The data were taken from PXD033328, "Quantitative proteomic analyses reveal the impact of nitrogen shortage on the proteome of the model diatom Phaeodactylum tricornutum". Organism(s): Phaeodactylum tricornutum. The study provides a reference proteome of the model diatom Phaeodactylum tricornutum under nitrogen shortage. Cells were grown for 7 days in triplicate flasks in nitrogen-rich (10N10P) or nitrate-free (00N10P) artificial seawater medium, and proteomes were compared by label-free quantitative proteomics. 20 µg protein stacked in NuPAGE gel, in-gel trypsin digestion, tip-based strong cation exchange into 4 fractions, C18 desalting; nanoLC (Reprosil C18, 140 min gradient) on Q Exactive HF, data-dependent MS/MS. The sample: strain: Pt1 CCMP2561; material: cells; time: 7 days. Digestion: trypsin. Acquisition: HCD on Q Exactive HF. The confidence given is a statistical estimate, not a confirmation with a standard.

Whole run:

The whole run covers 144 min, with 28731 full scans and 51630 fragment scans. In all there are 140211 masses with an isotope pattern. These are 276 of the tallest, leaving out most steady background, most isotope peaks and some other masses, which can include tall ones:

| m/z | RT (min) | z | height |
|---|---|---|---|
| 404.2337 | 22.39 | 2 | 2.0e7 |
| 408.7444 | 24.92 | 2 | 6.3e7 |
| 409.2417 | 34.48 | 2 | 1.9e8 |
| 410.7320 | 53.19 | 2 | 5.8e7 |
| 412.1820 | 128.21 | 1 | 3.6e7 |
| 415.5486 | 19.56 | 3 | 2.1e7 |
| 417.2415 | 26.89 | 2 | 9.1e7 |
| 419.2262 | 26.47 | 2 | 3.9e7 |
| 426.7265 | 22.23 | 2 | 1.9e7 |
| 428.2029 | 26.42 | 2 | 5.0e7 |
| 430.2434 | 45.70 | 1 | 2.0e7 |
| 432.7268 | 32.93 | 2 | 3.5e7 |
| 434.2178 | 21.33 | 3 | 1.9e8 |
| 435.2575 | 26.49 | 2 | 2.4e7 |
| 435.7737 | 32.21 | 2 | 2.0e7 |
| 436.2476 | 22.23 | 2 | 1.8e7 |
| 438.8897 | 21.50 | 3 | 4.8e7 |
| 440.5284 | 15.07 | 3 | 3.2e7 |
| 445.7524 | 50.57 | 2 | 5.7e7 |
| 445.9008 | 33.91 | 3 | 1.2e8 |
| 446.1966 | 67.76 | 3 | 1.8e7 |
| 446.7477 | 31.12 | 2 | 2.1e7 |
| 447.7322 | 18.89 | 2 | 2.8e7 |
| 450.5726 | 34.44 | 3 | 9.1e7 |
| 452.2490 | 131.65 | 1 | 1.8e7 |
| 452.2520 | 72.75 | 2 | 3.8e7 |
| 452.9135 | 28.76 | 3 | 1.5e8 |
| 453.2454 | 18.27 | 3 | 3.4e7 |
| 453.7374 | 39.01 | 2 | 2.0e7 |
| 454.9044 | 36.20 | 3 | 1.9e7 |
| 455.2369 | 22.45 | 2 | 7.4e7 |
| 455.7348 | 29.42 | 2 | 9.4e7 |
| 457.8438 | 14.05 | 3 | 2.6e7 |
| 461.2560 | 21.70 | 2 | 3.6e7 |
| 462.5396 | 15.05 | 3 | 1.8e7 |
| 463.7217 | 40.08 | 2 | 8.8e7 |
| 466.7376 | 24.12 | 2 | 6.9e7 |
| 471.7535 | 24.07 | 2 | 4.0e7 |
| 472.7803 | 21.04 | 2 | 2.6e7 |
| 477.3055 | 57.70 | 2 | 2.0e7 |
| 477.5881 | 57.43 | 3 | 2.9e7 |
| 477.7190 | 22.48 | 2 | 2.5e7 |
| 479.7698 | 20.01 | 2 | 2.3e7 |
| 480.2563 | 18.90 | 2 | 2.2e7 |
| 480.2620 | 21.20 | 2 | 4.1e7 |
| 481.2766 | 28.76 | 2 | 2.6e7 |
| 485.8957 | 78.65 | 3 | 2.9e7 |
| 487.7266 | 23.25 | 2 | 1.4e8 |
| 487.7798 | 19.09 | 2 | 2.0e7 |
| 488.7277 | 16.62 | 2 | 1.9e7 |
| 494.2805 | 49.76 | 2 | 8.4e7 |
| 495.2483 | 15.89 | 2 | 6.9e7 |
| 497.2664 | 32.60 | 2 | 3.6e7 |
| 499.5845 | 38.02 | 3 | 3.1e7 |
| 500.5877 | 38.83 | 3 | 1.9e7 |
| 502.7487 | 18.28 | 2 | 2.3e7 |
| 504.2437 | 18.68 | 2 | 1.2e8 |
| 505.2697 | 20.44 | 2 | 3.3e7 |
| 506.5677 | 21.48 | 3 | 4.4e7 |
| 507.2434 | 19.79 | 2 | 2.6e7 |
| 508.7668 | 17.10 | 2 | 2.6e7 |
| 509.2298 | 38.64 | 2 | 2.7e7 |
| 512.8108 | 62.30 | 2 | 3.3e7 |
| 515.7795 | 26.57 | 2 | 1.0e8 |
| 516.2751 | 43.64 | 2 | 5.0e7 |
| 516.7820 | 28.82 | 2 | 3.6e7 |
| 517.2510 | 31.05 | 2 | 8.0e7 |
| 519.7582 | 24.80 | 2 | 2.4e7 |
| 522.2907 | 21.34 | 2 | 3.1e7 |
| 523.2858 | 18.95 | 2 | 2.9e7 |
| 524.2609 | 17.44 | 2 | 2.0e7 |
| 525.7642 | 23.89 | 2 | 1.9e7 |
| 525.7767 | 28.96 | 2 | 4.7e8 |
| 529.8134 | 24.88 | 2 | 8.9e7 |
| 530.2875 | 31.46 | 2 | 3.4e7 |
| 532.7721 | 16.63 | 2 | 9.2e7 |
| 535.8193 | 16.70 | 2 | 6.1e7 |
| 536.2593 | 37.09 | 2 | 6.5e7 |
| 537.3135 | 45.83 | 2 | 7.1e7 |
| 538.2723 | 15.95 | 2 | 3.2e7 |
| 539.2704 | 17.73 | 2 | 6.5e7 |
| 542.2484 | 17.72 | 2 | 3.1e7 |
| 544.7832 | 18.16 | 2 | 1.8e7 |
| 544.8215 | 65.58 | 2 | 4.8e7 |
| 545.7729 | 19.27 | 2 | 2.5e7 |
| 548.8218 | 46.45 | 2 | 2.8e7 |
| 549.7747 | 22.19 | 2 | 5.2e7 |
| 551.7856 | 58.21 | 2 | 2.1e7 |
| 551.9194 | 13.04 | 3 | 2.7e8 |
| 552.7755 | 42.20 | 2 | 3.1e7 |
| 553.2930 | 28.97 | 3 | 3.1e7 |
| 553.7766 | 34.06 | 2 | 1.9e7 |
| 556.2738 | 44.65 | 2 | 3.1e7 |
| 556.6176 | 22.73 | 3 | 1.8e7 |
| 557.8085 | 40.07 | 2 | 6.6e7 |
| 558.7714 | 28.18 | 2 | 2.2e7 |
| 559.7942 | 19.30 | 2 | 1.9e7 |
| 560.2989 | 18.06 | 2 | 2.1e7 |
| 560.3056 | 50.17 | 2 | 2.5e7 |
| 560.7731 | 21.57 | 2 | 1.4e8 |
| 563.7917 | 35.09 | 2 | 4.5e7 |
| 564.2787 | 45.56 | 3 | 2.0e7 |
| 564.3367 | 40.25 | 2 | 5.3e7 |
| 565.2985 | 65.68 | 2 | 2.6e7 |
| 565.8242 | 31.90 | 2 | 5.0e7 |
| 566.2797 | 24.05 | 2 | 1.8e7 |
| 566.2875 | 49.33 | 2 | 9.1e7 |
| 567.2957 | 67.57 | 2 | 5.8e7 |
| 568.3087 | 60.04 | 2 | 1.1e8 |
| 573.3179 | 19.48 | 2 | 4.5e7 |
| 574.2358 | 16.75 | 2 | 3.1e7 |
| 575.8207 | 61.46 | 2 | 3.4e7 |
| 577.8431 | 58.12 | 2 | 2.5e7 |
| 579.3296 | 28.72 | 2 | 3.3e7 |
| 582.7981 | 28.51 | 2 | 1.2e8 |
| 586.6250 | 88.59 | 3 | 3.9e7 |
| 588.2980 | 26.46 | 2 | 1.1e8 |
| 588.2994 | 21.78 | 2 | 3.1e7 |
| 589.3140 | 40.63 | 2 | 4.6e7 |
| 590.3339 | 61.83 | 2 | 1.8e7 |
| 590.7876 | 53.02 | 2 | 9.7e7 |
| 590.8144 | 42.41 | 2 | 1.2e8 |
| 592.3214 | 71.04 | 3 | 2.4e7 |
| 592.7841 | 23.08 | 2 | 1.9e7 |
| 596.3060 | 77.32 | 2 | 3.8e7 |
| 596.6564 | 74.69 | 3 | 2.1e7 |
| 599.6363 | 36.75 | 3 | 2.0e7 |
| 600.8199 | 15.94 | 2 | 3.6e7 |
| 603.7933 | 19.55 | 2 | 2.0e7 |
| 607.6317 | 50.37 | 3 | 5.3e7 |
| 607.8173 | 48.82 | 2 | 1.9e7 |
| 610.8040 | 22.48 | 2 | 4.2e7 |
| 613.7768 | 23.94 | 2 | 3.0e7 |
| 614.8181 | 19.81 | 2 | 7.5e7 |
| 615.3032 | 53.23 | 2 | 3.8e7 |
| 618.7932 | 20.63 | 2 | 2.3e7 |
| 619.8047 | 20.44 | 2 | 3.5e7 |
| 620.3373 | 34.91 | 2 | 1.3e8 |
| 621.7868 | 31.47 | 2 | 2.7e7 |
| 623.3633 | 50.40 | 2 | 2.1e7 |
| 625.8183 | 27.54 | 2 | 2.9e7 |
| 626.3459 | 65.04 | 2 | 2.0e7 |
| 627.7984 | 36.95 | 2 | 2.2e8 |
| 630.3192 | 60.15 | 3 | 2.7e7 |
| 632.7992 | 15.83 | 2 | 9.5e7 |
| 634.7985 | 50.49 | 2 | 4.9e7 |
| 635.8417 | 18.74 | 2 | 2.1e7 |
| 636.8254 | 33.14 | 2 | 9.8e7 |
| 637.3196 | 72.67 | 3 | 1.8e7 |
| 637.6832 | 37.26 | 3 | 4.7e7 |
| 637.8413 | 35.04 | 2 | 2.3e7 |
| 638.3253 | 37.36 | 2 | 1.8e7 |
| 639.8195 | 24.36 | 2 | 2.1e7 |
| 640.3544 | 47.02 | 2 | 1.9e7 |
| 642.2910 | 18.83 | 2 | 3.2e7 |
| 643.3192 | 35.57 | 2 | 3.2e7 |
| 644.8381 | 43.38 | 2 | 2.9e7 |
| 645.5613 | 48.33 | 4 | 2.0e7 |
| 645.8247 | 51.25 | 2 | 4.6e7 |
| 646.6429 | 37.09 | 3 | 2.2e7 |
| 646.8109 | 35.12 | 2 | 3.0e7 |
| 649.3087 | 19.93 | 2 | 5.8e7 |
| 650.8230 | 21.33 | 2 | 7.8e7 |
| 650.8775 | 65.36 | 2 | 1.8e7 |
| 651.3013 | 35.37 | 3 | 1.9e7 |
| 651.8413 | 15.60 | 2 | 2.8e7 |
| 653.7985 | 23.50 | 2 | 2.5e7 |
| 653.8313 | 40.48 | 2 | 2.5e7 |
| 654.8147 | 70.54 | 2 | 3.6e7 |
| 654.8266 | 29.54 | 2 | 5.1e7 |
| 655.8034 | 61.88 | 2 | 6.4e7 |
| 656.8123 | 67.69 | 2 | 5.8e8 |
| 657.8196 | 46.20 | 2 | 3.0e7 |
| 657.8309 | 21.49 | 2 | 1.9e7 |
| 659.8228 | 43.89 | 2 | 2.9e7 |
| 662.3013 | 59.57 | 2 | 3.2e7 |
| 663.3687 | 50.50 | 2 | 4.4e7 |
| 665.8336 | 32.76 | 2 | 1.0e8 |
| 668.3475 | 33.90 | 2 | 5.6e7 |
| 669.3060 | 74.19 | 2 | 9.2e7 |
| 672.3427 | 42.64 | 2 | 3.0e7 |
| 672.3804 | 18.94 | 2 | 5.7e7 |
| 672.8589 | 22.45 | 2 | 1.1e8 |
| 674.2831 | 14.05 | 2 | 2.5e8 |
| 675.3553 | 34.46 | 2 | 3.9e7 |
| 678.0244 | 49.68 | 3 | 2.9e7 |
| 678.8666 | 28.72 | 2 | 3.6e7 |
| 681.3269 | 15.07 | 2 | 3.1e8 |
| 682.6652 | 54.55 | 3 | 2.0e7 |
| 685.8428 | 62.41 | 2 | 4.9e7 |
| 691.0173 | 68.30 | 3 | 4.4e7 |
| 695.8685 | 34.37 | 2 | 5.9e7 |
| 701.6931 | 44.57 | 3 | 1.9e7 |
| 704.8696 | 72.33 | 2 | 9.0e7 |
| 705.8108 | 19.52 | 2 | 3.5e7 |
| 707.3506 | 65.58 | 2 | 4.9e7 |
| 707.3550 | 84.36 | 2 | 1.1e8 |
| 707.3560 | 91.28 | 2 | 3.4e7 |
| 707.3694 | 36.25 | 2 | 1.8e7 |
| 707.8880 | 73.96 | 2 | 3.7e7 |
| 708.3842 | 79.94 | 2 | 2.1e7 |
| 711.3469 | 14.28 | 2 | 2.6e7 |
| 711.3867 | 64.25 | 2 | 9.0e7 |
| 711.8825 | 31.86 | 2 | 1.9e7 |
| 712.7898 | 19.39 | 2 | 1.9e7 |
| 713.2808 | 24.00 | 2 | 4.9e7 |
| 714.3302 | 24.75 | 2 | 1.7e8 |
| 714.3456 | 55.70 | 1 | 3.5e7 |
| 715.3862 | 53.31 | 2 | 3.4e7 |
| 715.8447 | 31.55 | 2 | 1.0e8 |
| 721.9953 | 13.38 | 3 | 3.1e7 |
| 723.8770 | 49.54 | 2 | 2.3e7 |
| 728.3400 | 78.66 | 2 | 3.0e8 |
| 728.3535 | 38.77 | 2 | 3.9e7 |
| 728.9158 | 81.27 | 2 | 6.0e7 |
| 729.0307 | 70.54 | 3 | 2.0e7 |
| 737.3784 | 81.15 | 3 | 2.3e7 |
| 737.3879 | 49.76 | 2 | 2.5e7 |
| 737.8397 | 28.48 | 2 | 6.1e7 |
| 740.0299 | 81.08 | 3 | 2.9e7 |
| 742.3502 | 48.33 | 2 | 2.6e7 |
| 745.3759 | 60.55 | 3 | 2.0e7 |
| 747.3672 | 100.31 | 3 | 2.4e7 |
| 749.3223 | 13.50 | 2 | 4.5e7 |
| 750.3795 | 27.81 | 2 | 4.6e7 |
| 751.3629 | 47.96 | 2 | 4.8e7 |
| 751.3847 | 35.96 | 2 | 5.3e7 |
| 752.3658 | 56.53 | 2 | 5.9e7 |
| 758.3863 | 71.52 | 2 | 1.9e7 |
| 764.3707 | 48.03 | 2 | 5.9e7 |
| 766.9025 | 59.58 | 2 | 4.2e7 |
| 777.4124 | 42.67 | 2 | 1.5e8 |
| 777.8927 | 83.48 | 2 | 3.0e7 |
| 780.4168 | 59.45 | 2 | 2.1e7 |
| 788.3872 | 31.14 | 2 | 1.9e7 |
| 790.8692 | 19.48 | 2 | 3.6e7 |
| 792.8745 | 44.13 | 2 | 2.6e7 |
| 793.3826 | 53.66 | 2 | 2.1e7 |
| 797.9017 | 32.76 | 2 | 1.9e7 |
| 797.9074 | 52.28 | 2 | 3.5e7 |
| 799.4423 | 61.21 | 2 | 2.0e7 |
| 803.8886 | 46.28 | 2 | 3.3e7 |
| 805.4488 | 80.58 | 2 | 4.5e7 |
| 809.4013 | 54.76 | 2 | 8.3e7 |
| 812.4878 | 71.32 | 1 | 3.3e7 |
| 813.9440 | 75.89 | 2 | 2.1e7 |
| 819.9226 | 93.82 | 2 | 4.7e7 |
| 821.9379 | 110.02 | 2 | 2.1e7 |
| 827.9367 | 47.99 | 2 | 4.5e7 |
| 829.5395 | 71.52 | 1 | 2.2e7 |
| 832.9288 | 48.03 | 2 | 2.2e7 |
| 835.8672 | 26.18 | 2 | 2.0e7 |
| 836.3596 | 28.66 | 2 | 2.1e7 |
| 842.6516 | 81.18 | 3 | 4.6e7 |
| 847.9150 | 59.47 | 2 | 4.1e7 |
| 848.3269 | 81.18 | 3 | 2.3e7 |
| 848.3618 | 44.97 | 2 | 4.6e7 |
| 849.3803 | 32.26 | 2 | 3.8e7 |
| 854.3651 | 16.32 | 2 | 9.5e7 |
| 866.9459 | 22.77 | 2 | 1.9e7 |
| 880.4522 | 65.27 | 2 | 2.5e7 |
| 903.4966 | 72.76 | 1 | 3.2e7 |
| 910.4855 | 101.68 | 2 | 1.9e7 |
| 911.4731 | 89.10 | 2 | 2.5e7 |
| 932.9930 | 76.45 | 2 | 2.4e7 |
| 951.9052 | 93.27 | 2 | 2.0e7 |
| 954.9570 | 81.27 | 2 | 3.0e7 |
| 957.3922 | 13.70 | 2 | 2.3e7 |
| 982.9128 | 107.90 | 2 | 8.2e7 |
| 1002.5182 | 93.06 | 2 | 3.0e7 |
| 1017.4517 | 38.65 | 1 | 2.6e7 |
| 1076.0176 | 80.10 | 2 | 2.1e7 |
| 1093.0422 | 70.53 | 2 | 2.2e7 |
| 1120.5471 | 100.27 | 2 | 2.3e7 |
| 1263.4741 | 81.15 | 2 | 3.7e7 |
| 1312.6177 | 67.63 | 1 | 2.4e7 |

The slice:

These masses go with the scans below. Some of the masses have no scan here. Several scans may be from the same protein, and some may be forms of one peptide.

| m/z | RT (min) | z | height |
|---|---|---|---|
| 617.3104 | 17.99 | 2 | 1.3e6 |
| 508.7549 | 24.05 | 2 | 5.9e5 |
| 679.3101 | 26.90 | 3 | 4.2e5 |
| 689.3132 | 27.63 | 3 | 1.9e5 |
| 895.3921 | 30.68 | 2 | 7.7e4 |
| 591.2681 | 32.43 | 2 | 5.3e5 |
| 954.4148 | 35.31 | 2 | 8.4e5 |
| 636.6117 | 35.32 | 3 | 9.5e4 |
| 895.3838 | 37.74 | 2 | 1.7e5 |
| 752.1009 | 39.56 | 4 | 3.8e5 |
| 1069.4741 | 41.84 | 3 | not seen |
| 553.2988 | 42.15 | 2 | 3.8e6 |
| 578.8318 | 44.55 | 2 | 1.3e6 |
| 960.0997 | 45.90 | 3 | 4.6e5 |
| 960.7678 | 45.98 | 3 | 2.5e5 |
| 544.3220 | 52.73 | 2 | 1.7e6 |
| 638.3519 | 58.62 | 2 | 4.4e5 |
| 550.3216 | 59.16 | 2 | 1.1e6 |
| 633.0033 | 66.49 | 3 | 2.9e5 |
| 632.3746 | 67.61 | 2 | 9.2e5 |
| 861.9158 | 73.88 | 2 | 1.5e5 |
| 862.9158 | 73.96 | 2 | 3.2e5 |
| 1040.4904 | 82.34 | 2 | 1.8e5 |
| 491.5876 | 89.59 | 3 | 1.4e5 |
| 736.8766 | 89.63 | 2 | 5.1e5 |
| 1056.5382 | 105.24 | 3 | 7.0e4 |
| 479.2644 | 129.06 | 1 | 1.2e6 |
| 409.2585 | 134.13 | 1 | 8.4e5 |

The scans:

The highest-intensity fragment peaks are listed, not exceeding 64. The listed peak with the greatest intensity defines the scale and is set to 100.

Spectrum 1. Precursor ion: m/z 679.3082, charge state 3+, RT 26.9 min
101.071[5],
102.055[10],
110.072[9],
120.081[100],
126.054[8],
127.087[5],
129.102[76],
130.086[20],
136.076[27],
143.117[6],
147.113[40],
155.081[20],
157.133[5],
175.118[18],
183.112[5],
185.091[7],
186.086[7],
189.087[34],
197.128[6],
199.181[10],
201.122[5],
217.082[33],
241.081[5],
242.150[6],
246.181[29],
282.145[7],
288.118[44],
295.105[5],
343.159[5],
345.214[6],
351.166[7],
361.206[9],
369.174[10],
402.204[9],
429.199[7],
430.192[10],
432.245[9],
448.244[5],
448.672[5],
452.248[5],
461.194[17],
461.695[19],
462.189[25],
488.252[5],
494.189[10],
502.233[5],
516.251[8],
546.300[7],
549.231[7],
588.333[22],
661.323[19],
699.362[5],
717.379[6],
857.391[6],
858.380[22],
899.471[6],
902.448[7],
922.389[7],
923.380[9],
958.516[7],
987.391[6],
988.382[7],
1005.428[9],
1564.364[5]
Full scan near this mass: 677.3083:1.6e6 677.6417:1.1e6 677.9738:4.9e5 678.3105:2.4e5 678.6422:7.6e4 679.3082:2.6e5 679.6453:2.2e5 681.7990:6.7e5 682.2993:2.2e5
Ion assignments:
101.071	immonium Q
102.055	immonium E
120.081	immonium F
129.102	y1-H2O+
130.086	y1-NH3+
147.113	y1+
246.181	y2+
343.159	internal-GVAD
361.206	y3+
432.245	y4+
516.251	y10++
546.300	b6+
588.333	y6+
661.323	b7+
699.362	y7-H2O+
717.379	y7+
902.448	y9+
988.382	b10-NH3+
1005.428	b10+
Best match: KGFGGVDNDDEGQEGVADVK
Certainty: 99%
Protein: ABC transporter domain-containing protein (PHATRDRAFT_44756, B7FVI8)

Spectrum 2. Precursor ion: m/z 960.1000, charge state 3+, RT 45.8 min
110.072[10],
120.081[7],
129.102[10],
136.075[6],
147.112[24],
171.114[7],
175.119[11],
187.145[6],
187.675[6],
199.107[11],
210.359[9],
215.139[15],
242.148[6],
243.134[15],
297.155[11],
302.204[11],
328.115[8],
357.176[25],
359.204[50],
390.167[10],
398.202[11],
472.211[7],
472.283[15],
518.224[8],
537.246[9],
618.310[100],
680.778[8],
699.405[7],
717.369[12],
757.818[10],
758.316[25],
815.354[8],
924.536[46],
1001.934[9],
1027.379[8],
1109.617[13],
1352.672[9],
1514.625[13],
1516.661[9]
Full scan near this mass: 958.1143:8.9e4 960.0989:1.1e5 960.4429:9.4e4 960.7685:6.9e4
Ion assignments:
110.072	immonium H
129.102	y1-H2O+
136.075	immonium Y
147.112	y1+
215.139	a2+
243.134	b2+
357.176	b3+
390.167	internal-LM[Oxidation]E
518.224	internal-M[Oxidation]EIQ
537.246	y5+
680.778	y12++
757.818	y14++
758.316	y14++ 13C
1514.625	y14+
Best match: IENLM[Oxidation]EIQYVNPGHNNAEEESSSEK at M+1
Certainty: 85%
Protein: Xaa-Pro aminopeptidase (PHATRDRAFT_11174, B7FVG8)

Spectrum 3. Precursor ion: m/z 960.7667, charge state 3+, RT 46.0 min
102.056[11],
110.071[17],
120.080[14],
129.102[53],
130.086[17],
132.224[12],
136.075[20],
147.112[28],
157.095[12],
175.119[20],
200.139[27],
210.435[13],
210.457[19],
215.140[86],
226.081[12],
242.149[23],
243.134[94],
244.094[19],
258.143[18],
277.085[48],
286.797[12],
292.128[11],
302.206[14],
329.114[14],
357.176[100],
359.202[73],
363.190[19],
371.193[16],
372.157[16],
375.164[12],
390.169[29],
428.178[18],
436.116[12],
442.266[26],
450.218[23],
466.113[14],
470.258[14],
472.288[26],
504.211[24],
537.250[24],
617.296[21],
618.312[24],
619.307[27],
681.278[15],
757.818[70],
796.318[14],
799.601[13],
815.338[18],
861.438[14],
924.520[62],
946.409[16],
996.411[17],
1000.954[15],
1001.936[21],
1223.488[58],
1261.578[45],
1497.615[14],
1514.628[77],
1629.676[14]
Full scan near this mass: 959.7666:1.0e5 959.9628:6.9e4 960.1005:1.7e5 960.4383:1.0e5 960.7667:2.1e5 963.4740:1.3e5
Ion assignments:
102.056	immonium E
110.071	immonium H
129.102	y1-H2O+
130.086	y1-NH3+
136.075	immonium Y
147.112	y1+
215.140	a2+
226.081	internal-EN-H2O
242.149	internal-IQ
243.134	b2+
244.094	internal-EN
258.143	y2-H2O+
277.085	internal-M[Oxidation]E
292.128	internal-QY
357.176	b3+
363.190	y3+
371.193	internal-EIQ
372.157	internal-LM[Oxidation]E-H2O
390.169	internal-LM[Oxidation]E
442.266	a4+
450.218	y4+
470.258	b4+
504.211	internal-ENLM[Oxidation]
537.250	y5+
617.296	b5+
757.818	y14++
815.338	y15++
946.409	y17++
1001.936	y18-NH3++
1223.488	y11+
1261.578	y22++
1497.615	y14-NH3+
1514.628	y14+
1629.676	y15+
Best match: IENLM[Oxidation]EIQYVN[Deamidated]PGHNNAEEESSSEK at M+2
Certainty: 85%
Protein: Xaa-Pro aminopeptidase (PHATRDRAFT_11174, B7FVG8)

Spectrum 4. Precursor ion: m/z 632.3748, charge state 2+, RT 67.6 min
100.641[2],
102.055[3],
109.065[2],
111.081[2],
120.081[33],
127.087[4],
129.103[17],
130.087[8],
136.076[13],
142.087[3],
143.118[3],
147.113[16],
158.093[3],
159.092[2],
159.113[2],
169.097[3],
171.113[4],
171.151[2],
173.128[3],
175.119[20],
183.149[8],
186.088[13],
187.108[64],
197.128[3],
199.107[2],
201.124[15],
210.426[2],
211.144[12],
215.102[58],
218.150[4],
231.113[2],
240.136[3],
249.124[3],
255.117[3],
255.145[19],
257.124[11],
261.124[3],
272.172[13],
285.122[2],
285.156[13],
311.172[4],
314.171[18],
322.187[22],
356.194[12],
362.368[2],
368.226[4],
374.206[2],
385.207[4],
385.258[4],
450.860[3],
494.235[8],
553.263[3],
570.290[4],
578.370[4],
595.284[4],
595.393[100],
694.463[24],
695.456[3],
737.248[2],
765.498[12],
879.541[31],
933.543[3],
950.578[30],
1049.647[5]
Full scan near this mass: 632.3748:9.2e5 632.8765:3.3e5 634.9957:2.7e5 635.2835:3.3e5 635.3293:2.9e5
Ion assignments:
102.055	a1+
129.103	y1-H2O+
130.087	y1-NH3+
147.113	y1+
314.171	b3+
356.194	internal-QQV
553.263	b5-NH3+
570.290	b5+
578.370	y5-NH3+
595.393	y5+
694.463	y6+
950.578	y8+
Best match: EIAQQVVIHVK
Certainty: 30%
Protein: Pirin (PHATRDRAFT_34715, B7FWH1), if the peptide is right

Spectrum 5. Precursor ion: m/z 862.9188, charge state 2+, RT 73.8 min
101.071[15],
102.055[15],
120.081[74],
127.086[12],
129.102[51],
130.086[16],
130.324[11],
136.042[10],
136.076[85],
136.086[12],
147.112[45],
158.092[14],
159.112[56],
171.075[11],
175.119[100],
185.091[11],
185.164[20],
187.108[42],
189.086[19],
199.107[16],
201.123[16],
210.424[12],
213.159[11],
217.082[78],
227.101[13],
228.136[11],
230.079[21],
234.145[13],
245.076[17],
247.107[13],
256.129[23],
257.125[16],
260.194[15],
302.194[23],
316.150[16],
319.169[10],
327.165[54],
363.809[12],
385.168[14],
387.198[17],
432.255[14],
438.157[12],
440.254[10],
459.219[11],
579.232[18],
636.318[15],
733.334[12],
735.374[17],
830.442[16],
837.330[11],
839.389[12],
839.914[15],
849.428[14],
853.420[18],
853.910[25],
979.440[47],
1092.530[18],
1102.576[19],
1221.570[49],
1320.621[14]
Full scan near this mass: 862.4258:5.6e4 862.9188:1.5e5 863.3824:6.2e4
Ion assignments:
102.055	immonium E
158.092	y1-NH3+
159.112	a2+
175.119	y1+
187.108	b2+
256.129	b3-H2O+
316.150	internal-VSE
385.168	b4-H2O+
636.318	y5+
735.374	y6+
979.440	y8+
1092.530	y9+
1221.570	y10+
1320.621	y11+
Best match: SVSEVEIDEVLTSC[Carbamidomethyl]R at M+2
Certainty: 99%
Protein: Xaa-Pro aminopeptidase (PHATRDRAFT_11174, B7FVG8)

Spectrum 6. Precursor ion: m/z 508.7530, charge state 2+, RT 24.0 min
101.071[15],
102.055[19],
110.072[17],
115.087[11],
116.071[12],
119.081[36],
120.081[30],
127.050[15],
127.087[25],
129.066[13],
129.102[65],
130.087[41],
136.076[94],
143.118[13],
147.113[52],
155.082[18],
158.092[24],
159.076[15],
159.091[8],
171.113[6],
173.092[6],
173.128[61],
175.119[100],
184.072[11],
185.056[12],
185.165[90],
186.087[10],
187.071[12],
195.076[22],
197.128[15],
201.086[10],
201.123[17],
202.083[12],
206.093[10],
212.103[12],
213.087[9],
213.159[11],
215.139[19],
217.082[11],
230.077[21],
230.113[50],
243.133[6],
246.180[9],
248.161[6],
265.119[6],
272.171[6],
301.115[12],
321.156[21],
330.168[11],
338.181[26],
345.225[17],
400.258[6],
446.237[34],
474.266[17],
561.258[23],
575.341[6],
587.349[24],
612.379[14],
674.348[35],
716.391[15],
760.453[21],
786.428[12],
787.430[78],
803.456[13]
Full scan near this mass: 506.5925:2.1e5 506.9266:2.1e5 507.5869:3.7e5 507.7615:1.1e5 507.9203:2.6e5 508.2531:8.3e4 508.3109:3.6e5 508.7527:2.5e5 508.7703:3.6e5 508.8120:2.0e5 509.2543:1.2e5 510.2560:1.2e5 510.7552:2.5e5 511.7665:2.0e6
Ion assignments:
102.055	immonium E
158.092	y1-NH3+
175.119	y1+
202.083	a2+
230.077	b2+
301.115	b3+
345.225	y3+
474.266	y4+
587.349	y5+
716.391	y6+
787.430	y7+
Best match: NDAELEGIR
Certainty: 99%
Protein: Xaa-Pro aminopeptidase (PHATRDRAFT_11174, B7FVG8)

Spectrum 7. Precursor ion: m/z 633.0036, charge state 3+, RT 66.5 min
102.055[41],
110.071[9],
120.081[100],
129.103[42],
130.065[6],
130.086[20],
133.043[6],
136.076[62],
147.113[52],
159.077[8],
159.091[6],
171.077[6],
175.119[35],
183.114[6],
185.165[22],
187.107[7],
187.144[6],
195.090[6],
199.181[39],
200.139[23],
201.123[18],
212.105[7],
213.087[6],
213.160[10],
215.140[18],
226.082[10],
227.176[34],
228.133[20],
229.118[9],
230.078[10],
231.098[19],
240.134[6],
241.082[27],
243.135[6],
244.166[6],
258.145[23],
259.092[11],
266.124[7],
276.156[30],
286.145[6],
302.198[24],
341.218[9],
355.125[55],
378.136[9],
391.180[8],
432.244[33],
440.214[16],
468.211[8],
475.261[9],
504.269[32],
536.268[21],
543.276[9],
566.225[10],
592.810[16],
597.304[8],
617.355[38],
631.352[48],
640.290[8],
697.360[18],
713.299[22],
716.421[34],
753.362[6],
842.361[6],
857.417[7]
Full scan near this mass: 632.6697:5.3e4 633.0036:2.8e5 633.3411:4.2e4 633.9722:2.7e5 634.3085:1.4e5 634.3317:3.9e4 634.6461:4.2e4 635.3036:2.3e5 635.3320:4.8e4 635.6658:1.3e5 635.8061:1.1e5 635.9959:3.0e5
Ion assignments:
102.055	a1+
110.071	immonium H
129.103	y1-H2O+
130.086	y1-NH3+
133.043	immonium C(cam)
147.113	y1+
231.098	a2+
241.082	b2-H2O+
259.092	b2+
341.218	internal-NLI
355.125	b3-H2O+
432.244	y4+
468.211	b4-H2O+
536.268	y9++
543.276	y5-NH3+
592.810	y10++
697.360	y6+
Best match: EENLIILC[Carbamidomethyl]TIHQPSTK at M+1
Certainty: 90%
Protein: ABC transporter domain-containing protein (PHATRDRAFT_44756, B7FVI8)

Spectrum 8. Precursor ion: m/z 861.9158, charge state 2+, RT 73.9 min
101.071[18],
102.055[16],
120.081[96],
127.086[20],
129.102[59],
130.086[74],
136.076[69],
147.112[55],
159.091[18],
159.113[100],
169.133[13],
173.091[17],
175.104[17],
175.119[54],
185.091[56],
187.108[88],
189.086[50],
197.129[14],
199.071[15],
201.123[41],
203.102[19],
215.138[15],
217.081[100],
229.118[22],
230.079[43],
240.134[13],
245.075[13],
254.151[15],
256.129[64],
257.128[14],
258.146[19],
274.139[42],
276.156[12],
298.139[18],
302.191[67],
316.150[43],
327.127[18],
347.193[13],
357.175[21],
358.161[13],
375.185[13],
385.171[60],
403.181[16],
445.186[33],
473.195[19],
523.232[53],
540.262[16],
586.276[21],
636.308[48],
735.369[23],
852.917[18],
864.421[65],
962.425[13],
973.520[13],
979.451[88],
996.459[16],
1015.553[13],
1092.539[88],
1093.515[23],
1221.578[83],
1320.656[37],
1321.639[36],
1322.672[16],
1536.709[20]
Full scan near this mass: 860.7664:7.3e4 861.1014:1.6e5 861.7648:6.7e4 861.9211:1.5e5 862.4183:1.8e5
Ion assignments:
102.055	immonium E
159.113	a2+
175.119	y1+
187.108	b2+
189.086	internal-TS
197.129	internal-LT-H2O
199.071	internal-SE-H2O
201.123	internal-EV-CO
215.138	internal-LT
217.081	internal-SE
229.118	internal-EV
245.075	internal-DE
256.129	b3-H2O+
274.139	b3+
298.139	internal-VSE-H2O
316.150	internal-VSE
358.161	internal-EVE
375.185	a4+
385.171	b4-H2O+
403.181	b4+
523.232	y4+
636.308	y5+
852.917	precursor-H2O++
864.421	y7+
962.425	y8-NH3+
979.451	y8+
1092.539	y9+
1221.578	y10+
1320.656	y11+
1536.709	y13+
Best match: SVSEVEIDEVLTSC[Carbamidomethyl]R
Certainty: 99%
Protein: Xaa-Pro aminopeptidase (PHATRDRAFT_11174, B7FVG8)

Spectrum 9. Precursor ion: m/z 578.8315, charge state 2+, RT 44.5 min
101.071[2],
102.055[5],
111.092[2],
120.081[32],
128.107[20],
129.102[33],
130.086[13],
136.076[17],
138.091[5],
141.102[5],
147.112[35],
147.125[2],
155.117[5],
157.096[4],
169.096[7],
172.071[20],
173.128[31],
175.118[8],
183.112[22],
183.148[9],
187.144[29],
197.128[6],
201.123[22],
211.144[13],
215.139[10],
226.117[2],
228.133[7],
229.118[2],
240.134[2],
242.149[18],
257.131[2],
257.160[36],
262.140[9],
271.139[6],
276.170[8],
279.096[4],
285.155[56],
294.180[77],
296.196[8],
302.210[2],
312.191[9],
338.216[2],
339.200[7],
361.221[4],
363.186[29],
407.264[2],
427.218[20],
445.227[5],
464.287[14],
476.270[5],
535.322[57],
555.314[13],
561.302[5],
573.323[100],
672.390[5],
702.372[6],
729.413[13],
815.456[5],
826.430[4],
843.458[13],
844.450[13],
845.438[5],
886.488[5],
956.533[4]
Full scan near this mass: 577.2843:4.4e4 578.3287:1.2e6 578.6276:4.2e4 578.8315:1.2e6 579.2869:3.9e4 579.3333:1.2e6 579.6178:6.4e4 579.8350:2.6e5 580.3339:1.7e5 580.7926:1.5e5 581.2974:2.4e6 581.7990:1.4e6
Ion assignments:
129.102	y1-H2O+
130.086	y1-NH3+
147.112	y1+
173.128	a2+
183.112	b2-H2O+
201.123	b2+
262.140	y2+
271.139	internal-NGV
285.155	internal-LNG
294.180	internal-PLT-H2O
296.196	b3-H2O+
312.191	internal-PLT
363.186	y3+
427.218	internal-PLTD
476.270	y4+
555.314	y5-H2O+
573.323	y5+
672.390	y6+
729.413	y7+
826.430	y8-NH3+
843.458	y8+
956.533	y9+
Best match: VTLNGVPLTDK
Certainty: 99%
Protein: ABC transporter domain-containing protein (PHATRDRAFT_44756, B7FVI8)

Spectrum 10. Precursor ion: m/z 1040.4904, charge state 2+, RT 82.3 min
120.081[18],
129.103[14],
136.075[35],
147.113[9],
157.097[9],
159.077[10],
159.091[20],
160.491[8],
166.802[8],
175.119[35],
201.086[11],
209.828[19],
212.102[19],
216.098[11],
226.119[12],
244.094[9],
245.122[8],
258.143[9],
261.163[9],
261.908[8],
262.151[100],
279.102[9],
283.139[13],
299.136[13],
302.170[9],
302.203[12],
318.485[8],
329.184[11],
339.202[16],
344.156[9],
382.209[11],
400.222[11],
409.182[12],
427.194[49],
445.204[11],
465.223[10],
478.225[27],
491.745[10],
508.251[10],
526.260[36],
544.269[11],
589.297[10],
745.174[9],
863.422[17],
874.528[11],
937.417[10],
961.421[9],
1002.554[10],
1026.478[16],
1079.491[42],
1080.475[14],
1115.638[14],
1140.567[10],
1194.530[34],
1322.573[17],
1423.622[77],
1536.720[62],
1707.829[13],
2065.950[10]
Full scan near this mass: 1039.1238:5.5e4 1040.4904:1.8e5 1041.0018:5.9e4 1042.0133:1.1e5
Ion assignments:
159.077	internal-SA
159.091	immonium W
175.119	y1+
216.098	b3+
244.094	internal-QD
245.122	y2-NH3+
262.151	y2+
329.184	internal-GTAV
427.194	b6-H2O+
445.204	b6+
478.225	y4+
526.260	b7-H2O+
544.269	b7+
937.417	y7+
1079.491	y9+
1194.530	y10+
1322.573	y11+
1423.622	y12+
1536.720	y13+
Best match: GSAGTAVITQDAAC[Carbamidomethyl]LWTDSR
Certainty: 98%
Protein: Xaa-Pro aminopeptidase (PHATRDRAFT_11174, B7FVG8)

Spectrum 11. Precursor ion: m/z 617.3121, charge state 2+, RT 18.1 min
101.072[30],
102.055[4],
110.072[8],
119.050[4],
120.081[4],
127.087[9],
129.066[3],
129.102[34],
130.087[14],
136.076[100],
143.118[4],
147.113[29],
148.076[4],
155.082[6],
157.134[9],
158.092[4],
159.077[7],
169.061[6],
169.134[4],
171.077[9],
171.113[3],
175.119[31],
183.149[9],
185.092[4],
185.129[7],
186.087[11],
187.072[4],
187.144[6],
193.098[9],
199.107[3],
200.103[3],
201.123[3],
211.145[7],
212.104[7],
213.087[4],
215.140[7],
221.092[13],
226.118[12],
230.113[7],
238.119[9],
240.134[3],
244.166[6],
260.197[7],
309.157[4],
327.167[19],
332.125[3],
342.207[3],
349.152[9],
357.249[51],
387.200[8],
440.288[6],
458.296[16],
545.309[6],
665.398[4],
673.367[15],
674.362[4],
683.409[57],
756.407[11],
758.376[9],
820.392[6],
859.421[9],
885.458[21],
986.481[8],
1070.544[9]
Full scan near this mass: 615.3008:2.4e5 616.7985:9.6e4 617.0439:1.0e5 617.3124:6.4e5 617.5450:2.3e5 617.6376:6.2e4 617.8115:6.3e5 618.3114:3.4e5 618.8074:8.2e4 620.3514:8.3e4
Ion assignments:
101.072	immonium Q
129.102	y1-H2O+
130.087	y1-NH3+
136.076	immonium Y
147.113	y1+
158.092	internal-GQ-CO
171.113	internal-TP-CO
183.149	internal-PL-CO
185.092	internal-DP-CO
186.087	internal-GQ
193.098	a2+
199.107	internal-TP
211.145	internal-PL
212.104	internal-QT-H2O
213.087	internal-DP
221.092	b2+
226.118	internal-PQ
230.113	internal-QT
260.197	y2+
309.157	internal-PQT-H2O
327.167	internal-PQT
332.125	b3-NH3+
342.207	y6++
349.152	b3+
357.249	y3+
440.288	y4-H2O+
458.296	y4+
665.398	y6-H2O+
683.409	y6+
885.458	y8+
1070.544	y10+
Best match: YGQSDPQTPLK
Certainty: 99%
Protein: Xaa-Pro aminopeptidase (PHATRDRAFT_11174, B7FVG8)

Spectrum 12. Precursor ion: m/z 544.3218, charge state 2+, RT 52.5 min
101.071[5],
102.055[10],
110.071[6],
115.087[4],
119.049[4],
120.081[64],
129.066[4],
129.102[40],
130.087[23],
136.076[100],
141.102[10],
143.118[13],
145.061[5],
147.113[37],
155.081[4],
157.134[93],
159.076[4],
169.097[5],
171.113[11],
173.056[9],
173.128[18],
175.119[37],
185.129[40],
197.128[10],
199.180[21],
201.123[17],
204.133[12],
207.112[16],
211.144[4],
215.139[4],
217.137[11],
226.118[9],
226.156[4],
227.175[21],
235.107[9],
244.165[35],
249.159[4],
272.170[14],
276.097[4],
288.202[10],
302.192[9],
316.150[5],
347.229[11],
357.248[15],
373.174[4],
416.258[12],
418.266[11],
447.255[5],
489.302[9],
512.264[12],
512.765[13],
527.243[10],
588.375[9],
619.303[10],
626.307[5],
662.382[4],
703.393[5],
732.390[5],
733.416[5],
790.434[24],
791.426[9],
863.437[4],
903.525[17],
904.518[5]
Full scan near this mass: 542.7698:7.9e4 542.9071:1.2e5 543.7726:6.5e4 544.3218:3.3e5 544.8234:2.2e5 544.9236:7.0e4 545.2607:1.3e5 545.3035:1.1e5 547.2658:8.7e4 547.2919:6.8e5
Ion assignments:
129.102	y1-H2O+
130.087	y1-NH3+
147.113	y1+
157.134	a2+
185.129	b2+
316.150	internal-LSD
347.229	y3+
373.174	internal-SDVA
418.266	y4+
489.302	y5+
588.375	y6+
703.393	y7+
790.434	y8+
903.525	y9+
Best match: AILSDVAATVK
Certainty: 99%
Protein: ABC transporter domain-containing protein (PHATRDRAFT_44756, B7FVI8)

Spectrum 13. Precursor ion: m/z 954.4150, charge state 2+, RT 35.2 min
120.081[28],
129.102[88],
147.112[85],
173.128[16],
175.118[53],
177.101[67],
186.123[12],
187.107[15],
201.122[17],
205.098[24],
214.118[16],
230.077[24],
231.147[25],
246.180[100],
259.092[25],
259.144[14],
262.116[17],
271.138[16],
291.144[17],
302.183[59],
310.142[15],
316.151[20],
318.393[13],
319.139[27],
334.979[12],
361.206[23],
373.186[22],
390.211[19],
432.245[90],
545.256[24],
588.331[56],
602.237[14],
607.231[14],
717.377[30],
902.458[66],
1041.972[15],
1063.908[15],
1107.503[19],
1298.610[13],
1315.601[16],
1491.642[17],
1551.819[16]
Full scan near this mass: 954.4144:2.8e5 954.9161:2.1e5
Relative to scan 1, this peptide measures about 128.09 Da lighter. The peaks in common include that scan's y1+, y2+, y3+, y4+, y6+, y7+ and y9+.
Ion assignments:
120.081	immonium F
129.102	y1-H2O+
147.112	y1+
177.101	a2+
205.098	b2+
214.118	internal-GGV
230.077	internal-DN
246.180	y2+
262.116	b3+
291.144	a4+
319.139	b4+
361.206	y3+
432.245	y4+
588.331	y6+
717.377	y7+
902.458	y9+
Best match: GFGGVDNDDEGQEGVADVK
Certainty: 99%
Protein: ABC transporter domain-containing protein (PHATRDRAFT_44756, B7FVI8)

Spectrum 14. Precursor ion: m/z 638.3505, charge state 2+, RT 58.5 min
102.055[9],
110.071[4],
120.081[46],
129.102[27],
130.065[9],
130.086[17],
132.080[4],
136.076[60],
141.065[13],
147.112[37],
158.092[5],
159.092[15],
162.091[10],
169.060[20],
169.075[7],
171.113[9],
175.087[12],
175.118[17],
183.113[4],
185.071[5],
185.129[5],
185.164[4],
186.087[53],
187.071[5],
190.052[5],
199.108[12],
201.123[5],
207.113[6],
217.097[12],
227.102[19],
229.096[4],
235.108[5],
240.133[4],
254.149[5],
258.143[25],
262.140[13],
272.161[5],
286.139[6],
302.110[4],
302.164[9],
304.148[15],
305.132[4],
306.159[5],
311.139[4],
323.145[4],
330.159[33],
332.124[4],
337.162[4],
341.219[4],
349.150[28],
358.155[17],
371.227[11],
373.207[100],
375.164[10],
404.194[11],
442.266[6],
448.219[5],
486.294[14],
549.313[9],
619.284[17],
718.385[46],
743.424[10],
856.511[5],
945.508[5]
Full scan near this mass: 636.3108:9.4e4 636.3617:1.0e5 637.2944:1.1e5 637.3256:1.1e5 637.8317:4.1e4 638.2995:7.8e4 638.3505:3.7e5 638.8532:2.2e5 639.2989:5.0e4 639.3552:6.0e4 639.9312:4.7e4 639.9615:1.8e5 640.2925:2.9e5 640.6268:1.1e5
Ion assignments:
102.055	immonium E
129.102	y1-H2O+
130.086	y1-NH3+
136.076	immonium Y
147.112	y1+
158.092	a2+
169.060	b2-NH3+
171.113	internal-AV
183.113	internal-LS-H2O
185.129	internal-AL
186.087	b2+
199.108	internal-PE-CO
201.123	internal-LS
207.113	internal-YA-CO
227.102	internal-PE
235.108	internal-YA
254.149	internal-ALS-H2O
258.143	y2-H2O+
272.161	internal-ALS
332.124	b3-NH3+
349.150	b3+
371.227	internal-LSAV
373.207	y3+
486.294	y4+
743.424	y7+
856.511	y8+
Best match: ANYALSAVIPEK
Certainty: 99%
Protein: Xaa-Pro aminopeptidase (PHATRDRAFT_11174, B7FVG8)

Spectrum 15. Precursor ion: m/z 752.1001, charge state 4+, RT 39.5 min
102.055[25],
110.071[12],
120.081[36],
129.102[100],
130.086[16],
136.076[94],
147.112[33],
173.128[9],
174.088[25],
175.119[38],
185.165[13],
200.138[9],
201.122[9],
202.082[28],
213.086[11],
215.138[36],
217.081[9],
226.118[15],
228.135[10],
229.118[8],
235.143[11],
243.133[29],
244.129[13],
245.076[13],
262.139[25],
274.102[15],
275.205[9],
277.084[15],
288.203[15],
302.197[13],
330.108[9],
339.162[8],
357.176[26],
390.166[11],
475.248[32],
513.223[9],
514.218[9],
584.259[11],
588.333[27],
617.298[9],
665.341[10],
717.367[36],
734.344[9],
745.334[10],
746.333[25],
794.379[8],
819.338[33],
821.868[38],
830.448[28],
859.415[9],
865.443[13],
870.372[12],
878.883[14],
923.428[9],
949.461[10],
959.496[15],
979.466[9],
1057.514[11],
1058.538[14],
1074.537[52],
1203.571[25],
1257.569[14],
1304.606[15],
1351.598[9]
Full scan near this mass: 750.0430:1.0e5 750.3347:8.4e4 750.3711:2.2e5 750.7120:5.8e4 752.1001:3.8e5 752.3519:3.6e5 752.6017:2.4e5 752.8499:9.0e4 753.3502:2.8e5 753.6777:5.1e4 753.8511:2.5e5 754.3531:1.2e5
Ion assignments:
102.055	immonium E
110.071	immonium H
129.102	y1-H2O+
130.086	y1-NH3+
136.076	immonium Y
147.112	y1+
215.138	a2+
243.133	b2+
275.205	y2+
339.162	b3-H2O+
357.176	b3+
390.166	internal-LM[Oxidation]E
617.298	b5+
665.341	y6+
746.333	b6+
794.379	y7+
821.868	y15++
859.415	b7+
870.372	y16-NH3++
878.883	y16++
923.428	y8+
1351.598	y12+
Best match: IENLM[Oxidation]EIQYVNPGHNNAEEESSSEKK
Certainty: 99%
Protein: Xaa-Pro aminopeptidase (PHATRDRAFT_11174, B7FVG8)

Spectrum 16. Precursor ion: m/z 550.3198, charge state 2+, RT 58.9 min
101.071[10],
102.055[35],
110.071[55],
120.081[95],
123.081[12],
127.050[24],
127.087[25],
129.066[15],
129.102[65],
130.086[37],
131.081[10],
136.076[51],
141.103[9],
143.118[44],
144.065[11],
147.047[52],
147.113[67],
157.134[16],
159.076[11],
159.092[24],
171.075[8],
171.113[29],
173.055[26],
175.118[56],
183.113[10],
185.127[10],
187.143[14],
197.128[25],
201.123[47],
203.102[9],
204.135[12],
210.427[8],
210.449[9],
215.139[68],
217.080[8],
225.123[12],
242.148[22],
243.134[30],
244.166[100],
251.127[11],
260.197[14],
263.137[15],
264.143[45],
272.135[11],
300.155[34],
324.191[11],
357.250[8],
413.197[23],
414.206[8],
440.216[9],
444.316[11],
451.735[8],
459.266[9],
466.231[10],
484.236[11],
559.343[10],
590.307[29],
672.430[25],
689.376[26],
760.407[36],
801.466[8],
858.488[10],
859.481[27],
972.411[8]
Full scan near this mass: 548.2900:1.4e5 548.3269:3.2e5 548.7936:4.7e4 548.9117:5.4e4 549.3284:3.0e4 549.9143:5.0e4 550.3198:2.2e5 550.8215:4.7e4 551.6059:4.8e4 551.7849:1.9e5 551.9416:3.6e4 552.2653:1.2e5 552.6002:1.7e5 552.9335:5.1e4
Ion assignments:
101.071	a2+
129.066	b2+
129.102	y1-H2O+
130.086	y1-NH3+
147.113	y1+
242.148	b3+
244.166	y2+
357.250	y3+
672.430	y6+
858.488	y8+
Best match: AGLADTLTIPK
Certainty: 99%
Protein: Xaa-Pro aminopeptidase (PHATRDRAFT_11174, B7FVG8)

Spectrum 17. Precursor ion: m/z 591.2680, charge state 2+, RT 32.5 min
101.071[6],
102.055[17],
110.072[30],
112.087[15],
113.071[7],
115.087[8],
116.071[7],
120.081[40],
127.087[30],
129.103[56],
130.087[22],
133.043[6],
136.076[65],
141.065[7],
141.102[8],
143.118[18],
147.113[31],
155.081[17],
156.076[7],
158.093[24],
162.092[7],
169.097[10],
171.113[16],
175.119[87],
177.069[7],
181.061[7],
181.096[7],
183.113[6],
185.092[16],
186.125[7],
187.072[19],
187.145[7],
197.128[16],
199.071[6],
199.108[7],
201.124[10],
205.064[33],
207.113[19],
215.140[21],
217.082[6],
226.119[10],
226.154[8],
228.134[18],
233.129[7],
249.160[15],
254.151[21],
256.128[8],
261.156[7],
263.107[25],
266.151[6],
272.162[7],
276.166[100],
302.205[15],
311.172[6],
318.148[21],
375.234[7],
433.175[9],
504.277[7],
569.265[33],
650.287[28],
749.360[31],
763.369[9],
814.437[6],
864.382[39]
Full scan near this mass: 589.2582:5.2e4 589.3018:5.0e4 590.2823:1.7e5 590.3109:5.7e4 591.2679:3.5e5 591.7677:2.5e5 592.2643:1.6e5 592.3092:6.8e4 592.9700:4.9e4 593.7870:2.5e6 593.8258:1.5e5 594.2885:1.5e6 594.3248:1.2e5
Ion assignments:
112.087	immonium R-NH3
133.043	immonium C(cam)
141.065	b2-CH4SO+
158.093	y1-NH3+
175.119	y1+
177.069	a2+
205.064	b2+
254.151	b3-CH4SO+
276.166	y2+
318.148	b3+
433.175	b4+
650.287	y5+
749.360	y6+
864.382	y7+
Best match: M[Oxidation]GLDVC[Carbamidomethyl]VDTR
Certainty: 99%
Protein: ABC transporter domain-containing protein (PHATRDRAFT_44756, B7FVI8)

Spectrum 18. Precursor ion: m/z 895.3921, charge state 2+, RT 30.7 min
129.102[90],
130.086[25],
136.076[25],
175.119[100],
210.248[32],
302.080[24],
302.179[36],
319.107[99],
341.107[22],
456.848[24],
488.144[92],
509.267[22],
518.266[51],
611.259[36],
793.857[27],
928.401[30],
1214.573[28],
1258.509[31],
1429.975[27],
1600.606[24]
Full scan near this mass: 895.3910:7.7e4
Ion assignments:
129.102	y1-H2O+
130.086	y1-NH3+
136.076	immonium Y
302.080	b3-NH3+
319.107	b3+
611.259	y5+
928.401	y8+
1258.509	y11+
Best match: NGM[Oxidation]VLSNEPGYYEDGK at M+1
Certainty: 90%
Protein: Xaa-Pro aminopeptidase (PHATRDRAFT_11174, B7FVG8)

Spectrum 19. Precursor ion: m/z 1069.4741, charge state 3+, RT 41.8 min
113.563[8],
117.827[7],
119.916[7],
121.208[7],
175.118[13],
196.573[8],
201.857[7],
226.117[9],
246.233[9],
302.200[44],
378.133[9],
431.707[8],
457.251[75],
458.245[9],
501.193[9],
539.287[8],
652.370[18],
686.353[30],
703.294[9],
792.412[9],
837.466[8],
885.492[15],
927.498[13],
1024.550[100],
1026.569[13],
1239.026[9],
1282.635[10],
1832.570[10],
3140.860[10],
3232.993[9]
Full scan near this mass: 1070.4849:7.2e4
Ion assignments:
175.118	y1+
226.117	internal-QP
378.133	internal-TM[Oxidation]E
457.251	y4+
686.353	y6+
703.294	internal-PVTM[Oxidation]EE
927.498	y9+
1024.550	y10+
1282.635	y12+
Best match: [Acetyl]-TDNEYDKAEENEPVTM[Oxidation]EEPGAITQPNAR
Certainty: 60%
Protein: ABC transporter domain-containing protein (PHATRDRAFT_44756, B7FVI8), if the peptide is right

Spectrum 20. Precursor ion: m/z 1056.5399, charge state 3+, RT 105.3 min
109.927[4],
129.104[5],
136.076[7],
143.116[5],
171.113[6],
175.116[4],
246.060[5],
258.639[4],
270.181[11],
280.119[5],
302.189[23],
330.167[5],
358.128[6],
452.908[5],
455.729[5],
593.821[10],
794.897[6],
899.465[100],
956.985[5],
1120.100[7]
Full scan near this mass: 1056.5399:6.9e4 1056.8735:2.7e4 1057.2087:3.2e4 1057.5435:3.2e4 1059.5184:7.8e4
Ion assignments:
143.116	a2+
171.113	b2+
175.116	y1+
270.181	b3+
330.167	internal-LDT
899.465	y15++
956.985	y16++
1120.100	y19++
Best match: IGVLDTSNENLVDPIWTDRPEVPTSPFR
Certainty: 60%
Protein: Xaa-Pro aminopeptidase (PHATRDRAFT_11174, B7FVG8), if the peptide is right

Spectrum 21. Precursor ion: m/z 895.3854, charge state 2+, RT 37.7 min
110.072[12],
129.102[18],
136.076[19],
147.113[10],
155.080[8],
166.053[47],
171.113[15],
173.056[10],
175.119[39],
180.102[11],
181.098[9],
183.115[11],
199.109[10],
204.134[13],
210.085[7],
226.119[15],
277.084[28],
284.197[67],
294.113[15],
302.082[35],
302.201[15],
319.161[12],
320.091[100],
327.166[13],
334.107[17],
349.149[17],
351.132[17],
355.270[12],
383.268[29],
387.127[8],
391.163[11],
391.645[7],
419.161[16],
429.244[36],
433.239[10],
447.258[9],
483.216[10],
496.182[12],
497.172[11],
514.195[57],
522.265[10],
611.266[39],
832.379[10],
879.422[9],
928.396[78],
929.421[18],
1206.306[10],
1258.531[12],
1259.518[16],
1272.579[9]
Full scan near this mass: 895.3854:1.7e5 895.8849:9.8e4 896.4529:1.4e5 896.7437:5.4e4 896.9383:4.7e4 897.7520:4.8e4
Ion assignments:
129.102	y1-H2O+
136.076	immonium Y
147.113	y1+
173.056	b2+
204.134	y2+
302.082	b3-H2O+
319.161	y3+
320.091	b3+
391.163	a4+
419.161	b4+
611.266	y5+
928.396	y8+
1258.531	y11+
Best match: N[Deamidated]GM[Oxidation]VLSNEPGYYEDGK
Certainty: 98%
Protein: Xaa-Pro aminopeptidase (PHATRDRAFT_11174, B7FVG8)

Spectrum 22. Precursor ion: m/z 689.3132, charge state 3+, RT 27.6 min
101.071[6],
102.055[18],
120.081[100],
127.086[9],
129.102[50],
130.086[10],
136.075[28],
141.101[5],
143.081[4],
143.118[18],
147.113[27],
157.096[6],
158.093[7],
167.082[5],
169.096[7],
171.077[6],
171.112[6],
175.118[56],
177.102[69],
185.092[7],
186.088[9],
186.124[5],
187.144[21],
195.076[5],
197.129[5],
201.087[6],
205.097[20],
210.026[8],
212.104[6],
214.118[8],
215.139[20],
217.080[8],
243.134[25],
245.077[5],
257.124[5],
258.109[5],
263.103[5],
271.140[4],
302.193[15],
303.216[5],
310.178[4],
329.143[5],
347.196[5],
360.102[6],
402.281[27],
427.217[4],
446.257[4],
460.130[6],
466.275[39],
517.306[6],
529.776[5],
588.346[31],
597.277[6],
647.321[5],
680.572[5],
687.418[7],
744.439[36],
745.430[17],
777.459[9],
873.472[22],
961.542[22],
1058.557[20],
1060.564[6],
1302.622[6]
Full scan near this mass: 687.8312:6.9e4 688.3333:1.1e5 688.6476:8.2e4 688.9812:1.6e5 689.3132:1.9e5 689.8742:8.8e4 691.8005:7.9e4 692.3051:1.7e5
Ion assignments:
101.071	immonium Q
102.055	immonium E
120.081	immonium F
129.102	internal-GV-CO
143.118	internal-VA-CO
157.096	internal-GV
158.093	y1-NH3+
171.112	internal-VA
175.118	y1+
177.102	a2+
186.088	internal-GQ
205.097	b2+
214.118	internal-GGV
217.080	internal-DE-CO
245.077	internal-DE
258.109	internal-QE
303.216	y2+
329.143	internal-VDN
360.102	internal-DDE
402.281	y3+
460.130	internal-DNDD
517.306	y4+
529.776	y10++
588.346	y5+
687.418	y6+
744.439	y7+
873.472	y8+
1058.557	y10+
1302.622	y12+
Best match: GFGGVDNDDEGQEGVADVKR at M+2
Certainty: 90%
Other possibilities: GFGGVDN[Deamidated]DDEGQEGVADVKR at M+1 (10%)
Protein: ABC transporter domain-containing protein (PHATRDRAFT_44756, B7FVI8)

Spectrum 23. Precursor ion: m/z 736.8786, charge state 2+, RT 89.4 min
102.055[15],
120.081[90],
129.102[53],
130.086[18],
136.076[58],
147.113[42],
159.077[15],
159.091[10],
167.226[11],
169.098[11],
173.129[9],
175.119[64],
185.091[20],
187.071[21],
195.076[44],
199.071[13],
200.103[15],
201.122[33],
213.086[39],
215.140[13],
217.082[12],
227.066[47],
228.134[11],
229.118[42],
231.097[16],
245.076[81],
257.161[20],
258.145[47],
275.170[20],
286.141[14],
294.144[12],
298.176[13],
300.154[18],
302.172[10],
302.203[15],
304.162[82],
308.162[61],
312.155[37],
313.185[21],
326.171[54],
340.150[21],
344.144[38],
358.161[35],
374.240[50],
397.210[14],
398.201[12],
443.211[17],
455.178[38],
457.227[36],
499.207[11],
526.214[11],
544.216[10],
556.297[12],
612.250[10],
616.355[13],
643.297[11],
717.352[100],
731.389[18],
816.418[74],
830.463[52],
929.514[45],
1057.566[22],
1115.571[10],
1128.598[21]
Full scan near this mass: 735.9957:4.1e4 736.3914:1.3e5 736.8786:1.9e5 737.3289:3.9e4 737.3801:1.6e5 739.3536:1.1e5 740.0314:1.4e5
Ion assignments:
102.055	a1+
129.102	y1-H2O+
130.086	y1-NH3+
147.113	y1+
217.082	a2+
227.066	b2-H2O+
245.076	b2+
257.161	y2-H2O+
258.145	y2-NH3+
275.170	y2+
300.154	internal-IDA
340.150	b3-H2O+
344.144	internal-DID
358.161	b3+
374.240	y3+
443.211	internal-VVDE
455.178	b4-H2O+
457.227	internal-VDEI
526.214	b5-H2O+
544.216	b5+
616.355	y5+
643.297	b6+
731.389	y6+
830.463	y7+
929.514	y8+
Best match: EDIDAVVDEIVQK
Certainty: 99%
Protein: ABC transporter domain-containing protein (PHATRDRAFT_44756, B7FVI8)

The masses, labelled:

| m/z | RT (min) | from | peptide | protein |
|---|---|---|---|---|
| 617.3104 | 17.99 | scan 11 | YGQSDPQTPLK | Xaa-Pro aminopeptidase (B7FVG8) |
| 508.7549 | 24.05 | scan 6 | NDAELEGIR | Xaa-Pro aminopeptidase (B7FVG8) |
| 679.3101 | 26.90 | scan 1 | KGFGGVDNDDEGQEGVADVK | ABC transporter domain-containing protein (B7FVI8) |
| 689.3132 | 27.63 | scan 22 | GFGGVDNDDEGQEGVADVKR at M+2 | ABC transporter domain-containing protein (B7FVI8) |
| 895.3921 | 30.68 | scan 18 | NGM[Oxidation]VLSNEPGYYEDGK at M+1 | Xaa-Pro aminopeptidase (B7FVG8) |
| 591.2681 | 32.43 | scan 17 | M[Oxidation]GLDVC[Carbamidomethyl]VDTR | ABC transporter domain-containing protein (B7FVI8) |
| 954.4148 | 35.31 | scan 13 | GFGGVDNDDEGQEGVADVK | ABC transporter domain-containing protein (B7FVI8) |
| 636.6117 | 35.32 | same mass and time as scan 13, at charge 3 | GFGGVDNDDEGQEGVADVK | ABC transporter domain-containing protein (B7FVI8) |
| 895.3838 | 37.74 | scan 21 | N[Deamidated]GM[Oxidation]VLSNEPGYYEDGK | Xaa-Pro aminopeptidase (B7FVG8) |
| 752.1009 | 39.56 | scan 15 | IENLM[Oxidation]EIQYVNPGHNNAEEESSSEKK | Xaa-Pro aminopeptidase (B7FVG8) |
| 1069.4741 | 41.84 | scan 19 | [Acetyl]-TDNEYDKAEENEPVTM[Oxidation]EEPGAITQPNAR (uncertain) | ABC transporter domain-containing protein (B7FVI8), if the peptide is right |
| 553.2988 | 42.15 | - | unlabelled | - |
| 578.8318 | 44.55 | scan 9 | VTLNGVPLTDK | ABC transporter domain-containing protein (B7FVI8) |
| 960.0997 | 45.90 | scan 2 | IENLM[Oxidation]EIQYVNPGHNNAEEESSSEK at M+1 | Xaa-Pro aminopeptidase (B7FVG8) |
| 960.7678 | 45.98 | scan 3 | IENLM[Oxidation]EIQYVN[Deamidated]PGHNNAEEESSSEK at M+2 | Xaa-Pro aminopeptidase (B7FVG8) |
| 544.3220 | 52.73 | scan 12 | AILSDVAATVK | ABC transporter domain-containing protein (B7FVI8) |
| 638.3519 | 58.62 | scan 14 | ANYALSAVIPEK | Xaa-Pro aminopeptidase (B7FVG8) |
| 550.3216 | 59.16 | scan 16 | AGLADTLTIPK | Xaa-Pro aminopeptidase (B7FVG8) |
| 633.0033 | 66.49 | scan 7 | EENLIILC[Carbamidomethyl]TIHQPSTK at M+1 | ABC transporter domain-containing protein (B7FVI8) |
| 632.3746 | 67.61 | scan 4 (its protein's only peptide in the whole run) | EIAQQVVIHVK (only a guess) | Pirin (B7FWH1), if the peptide is right (rests on one peptide) |
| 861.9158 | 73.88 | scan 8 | SVSEVEIDEVLTSC[Carbamidomethyl]R | Xaa-Pro aminopeptidase (B7FVG8) |
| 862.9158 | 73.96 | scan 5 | SVSEVEIDEVLTSC[Carbamidomethyl]R at M+2 | Xaa-Pro aminopeptidase (B7FVG8) |
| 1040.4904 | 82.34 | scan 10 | GSAGTAVITQDAAC[Carbamidomethyl]LWTDSR | Xaa-Pro aminopeptidase (B7FVG8) |
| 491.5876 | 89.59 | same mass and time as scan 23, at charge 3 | EDIDAVVDEIVQK | ABC transporter domain-containing protein (B7FVI8) |
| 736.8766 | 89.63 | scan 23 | EDIDAVVDEIVQK | ABC transporter domain-containing protein (B7FVI8) |
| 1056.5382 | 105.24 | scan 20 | IGVLDTSNENLVDPIWTDRPEVPTSPFR (uncertain) | Xaa-Pro aminopeptidase (B7FVG8), if the peptide is right |
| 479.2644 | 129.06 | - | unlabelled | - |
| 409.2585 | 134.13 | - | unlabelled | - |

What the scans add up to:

- Scans 1, 7, 9, 12, 13, 17, 22 and 23: 8 peptides of ABC transporter domain-containing protein (PHATRDRAFT_44756, B7FVI8). These scans cover residues 63-73, 108-118, 156-178, 230-245 and 326-346 of its 641 residues. Scan 19 may belong here too.
- Scans 2, 3, 5, 6, 8, 10, 11, 14, 15, 16, 18 and 21: 9 peptides of Xaa-Pro aminopeptidase (PHATRDRAFT_11174, B7FVG8). These scans cover residues 37-56, 75-85, 95-105, 290-301, 318-326, 353-367, 515-530 and 535-560 of its 627 residues. Scan 20 may belong here too.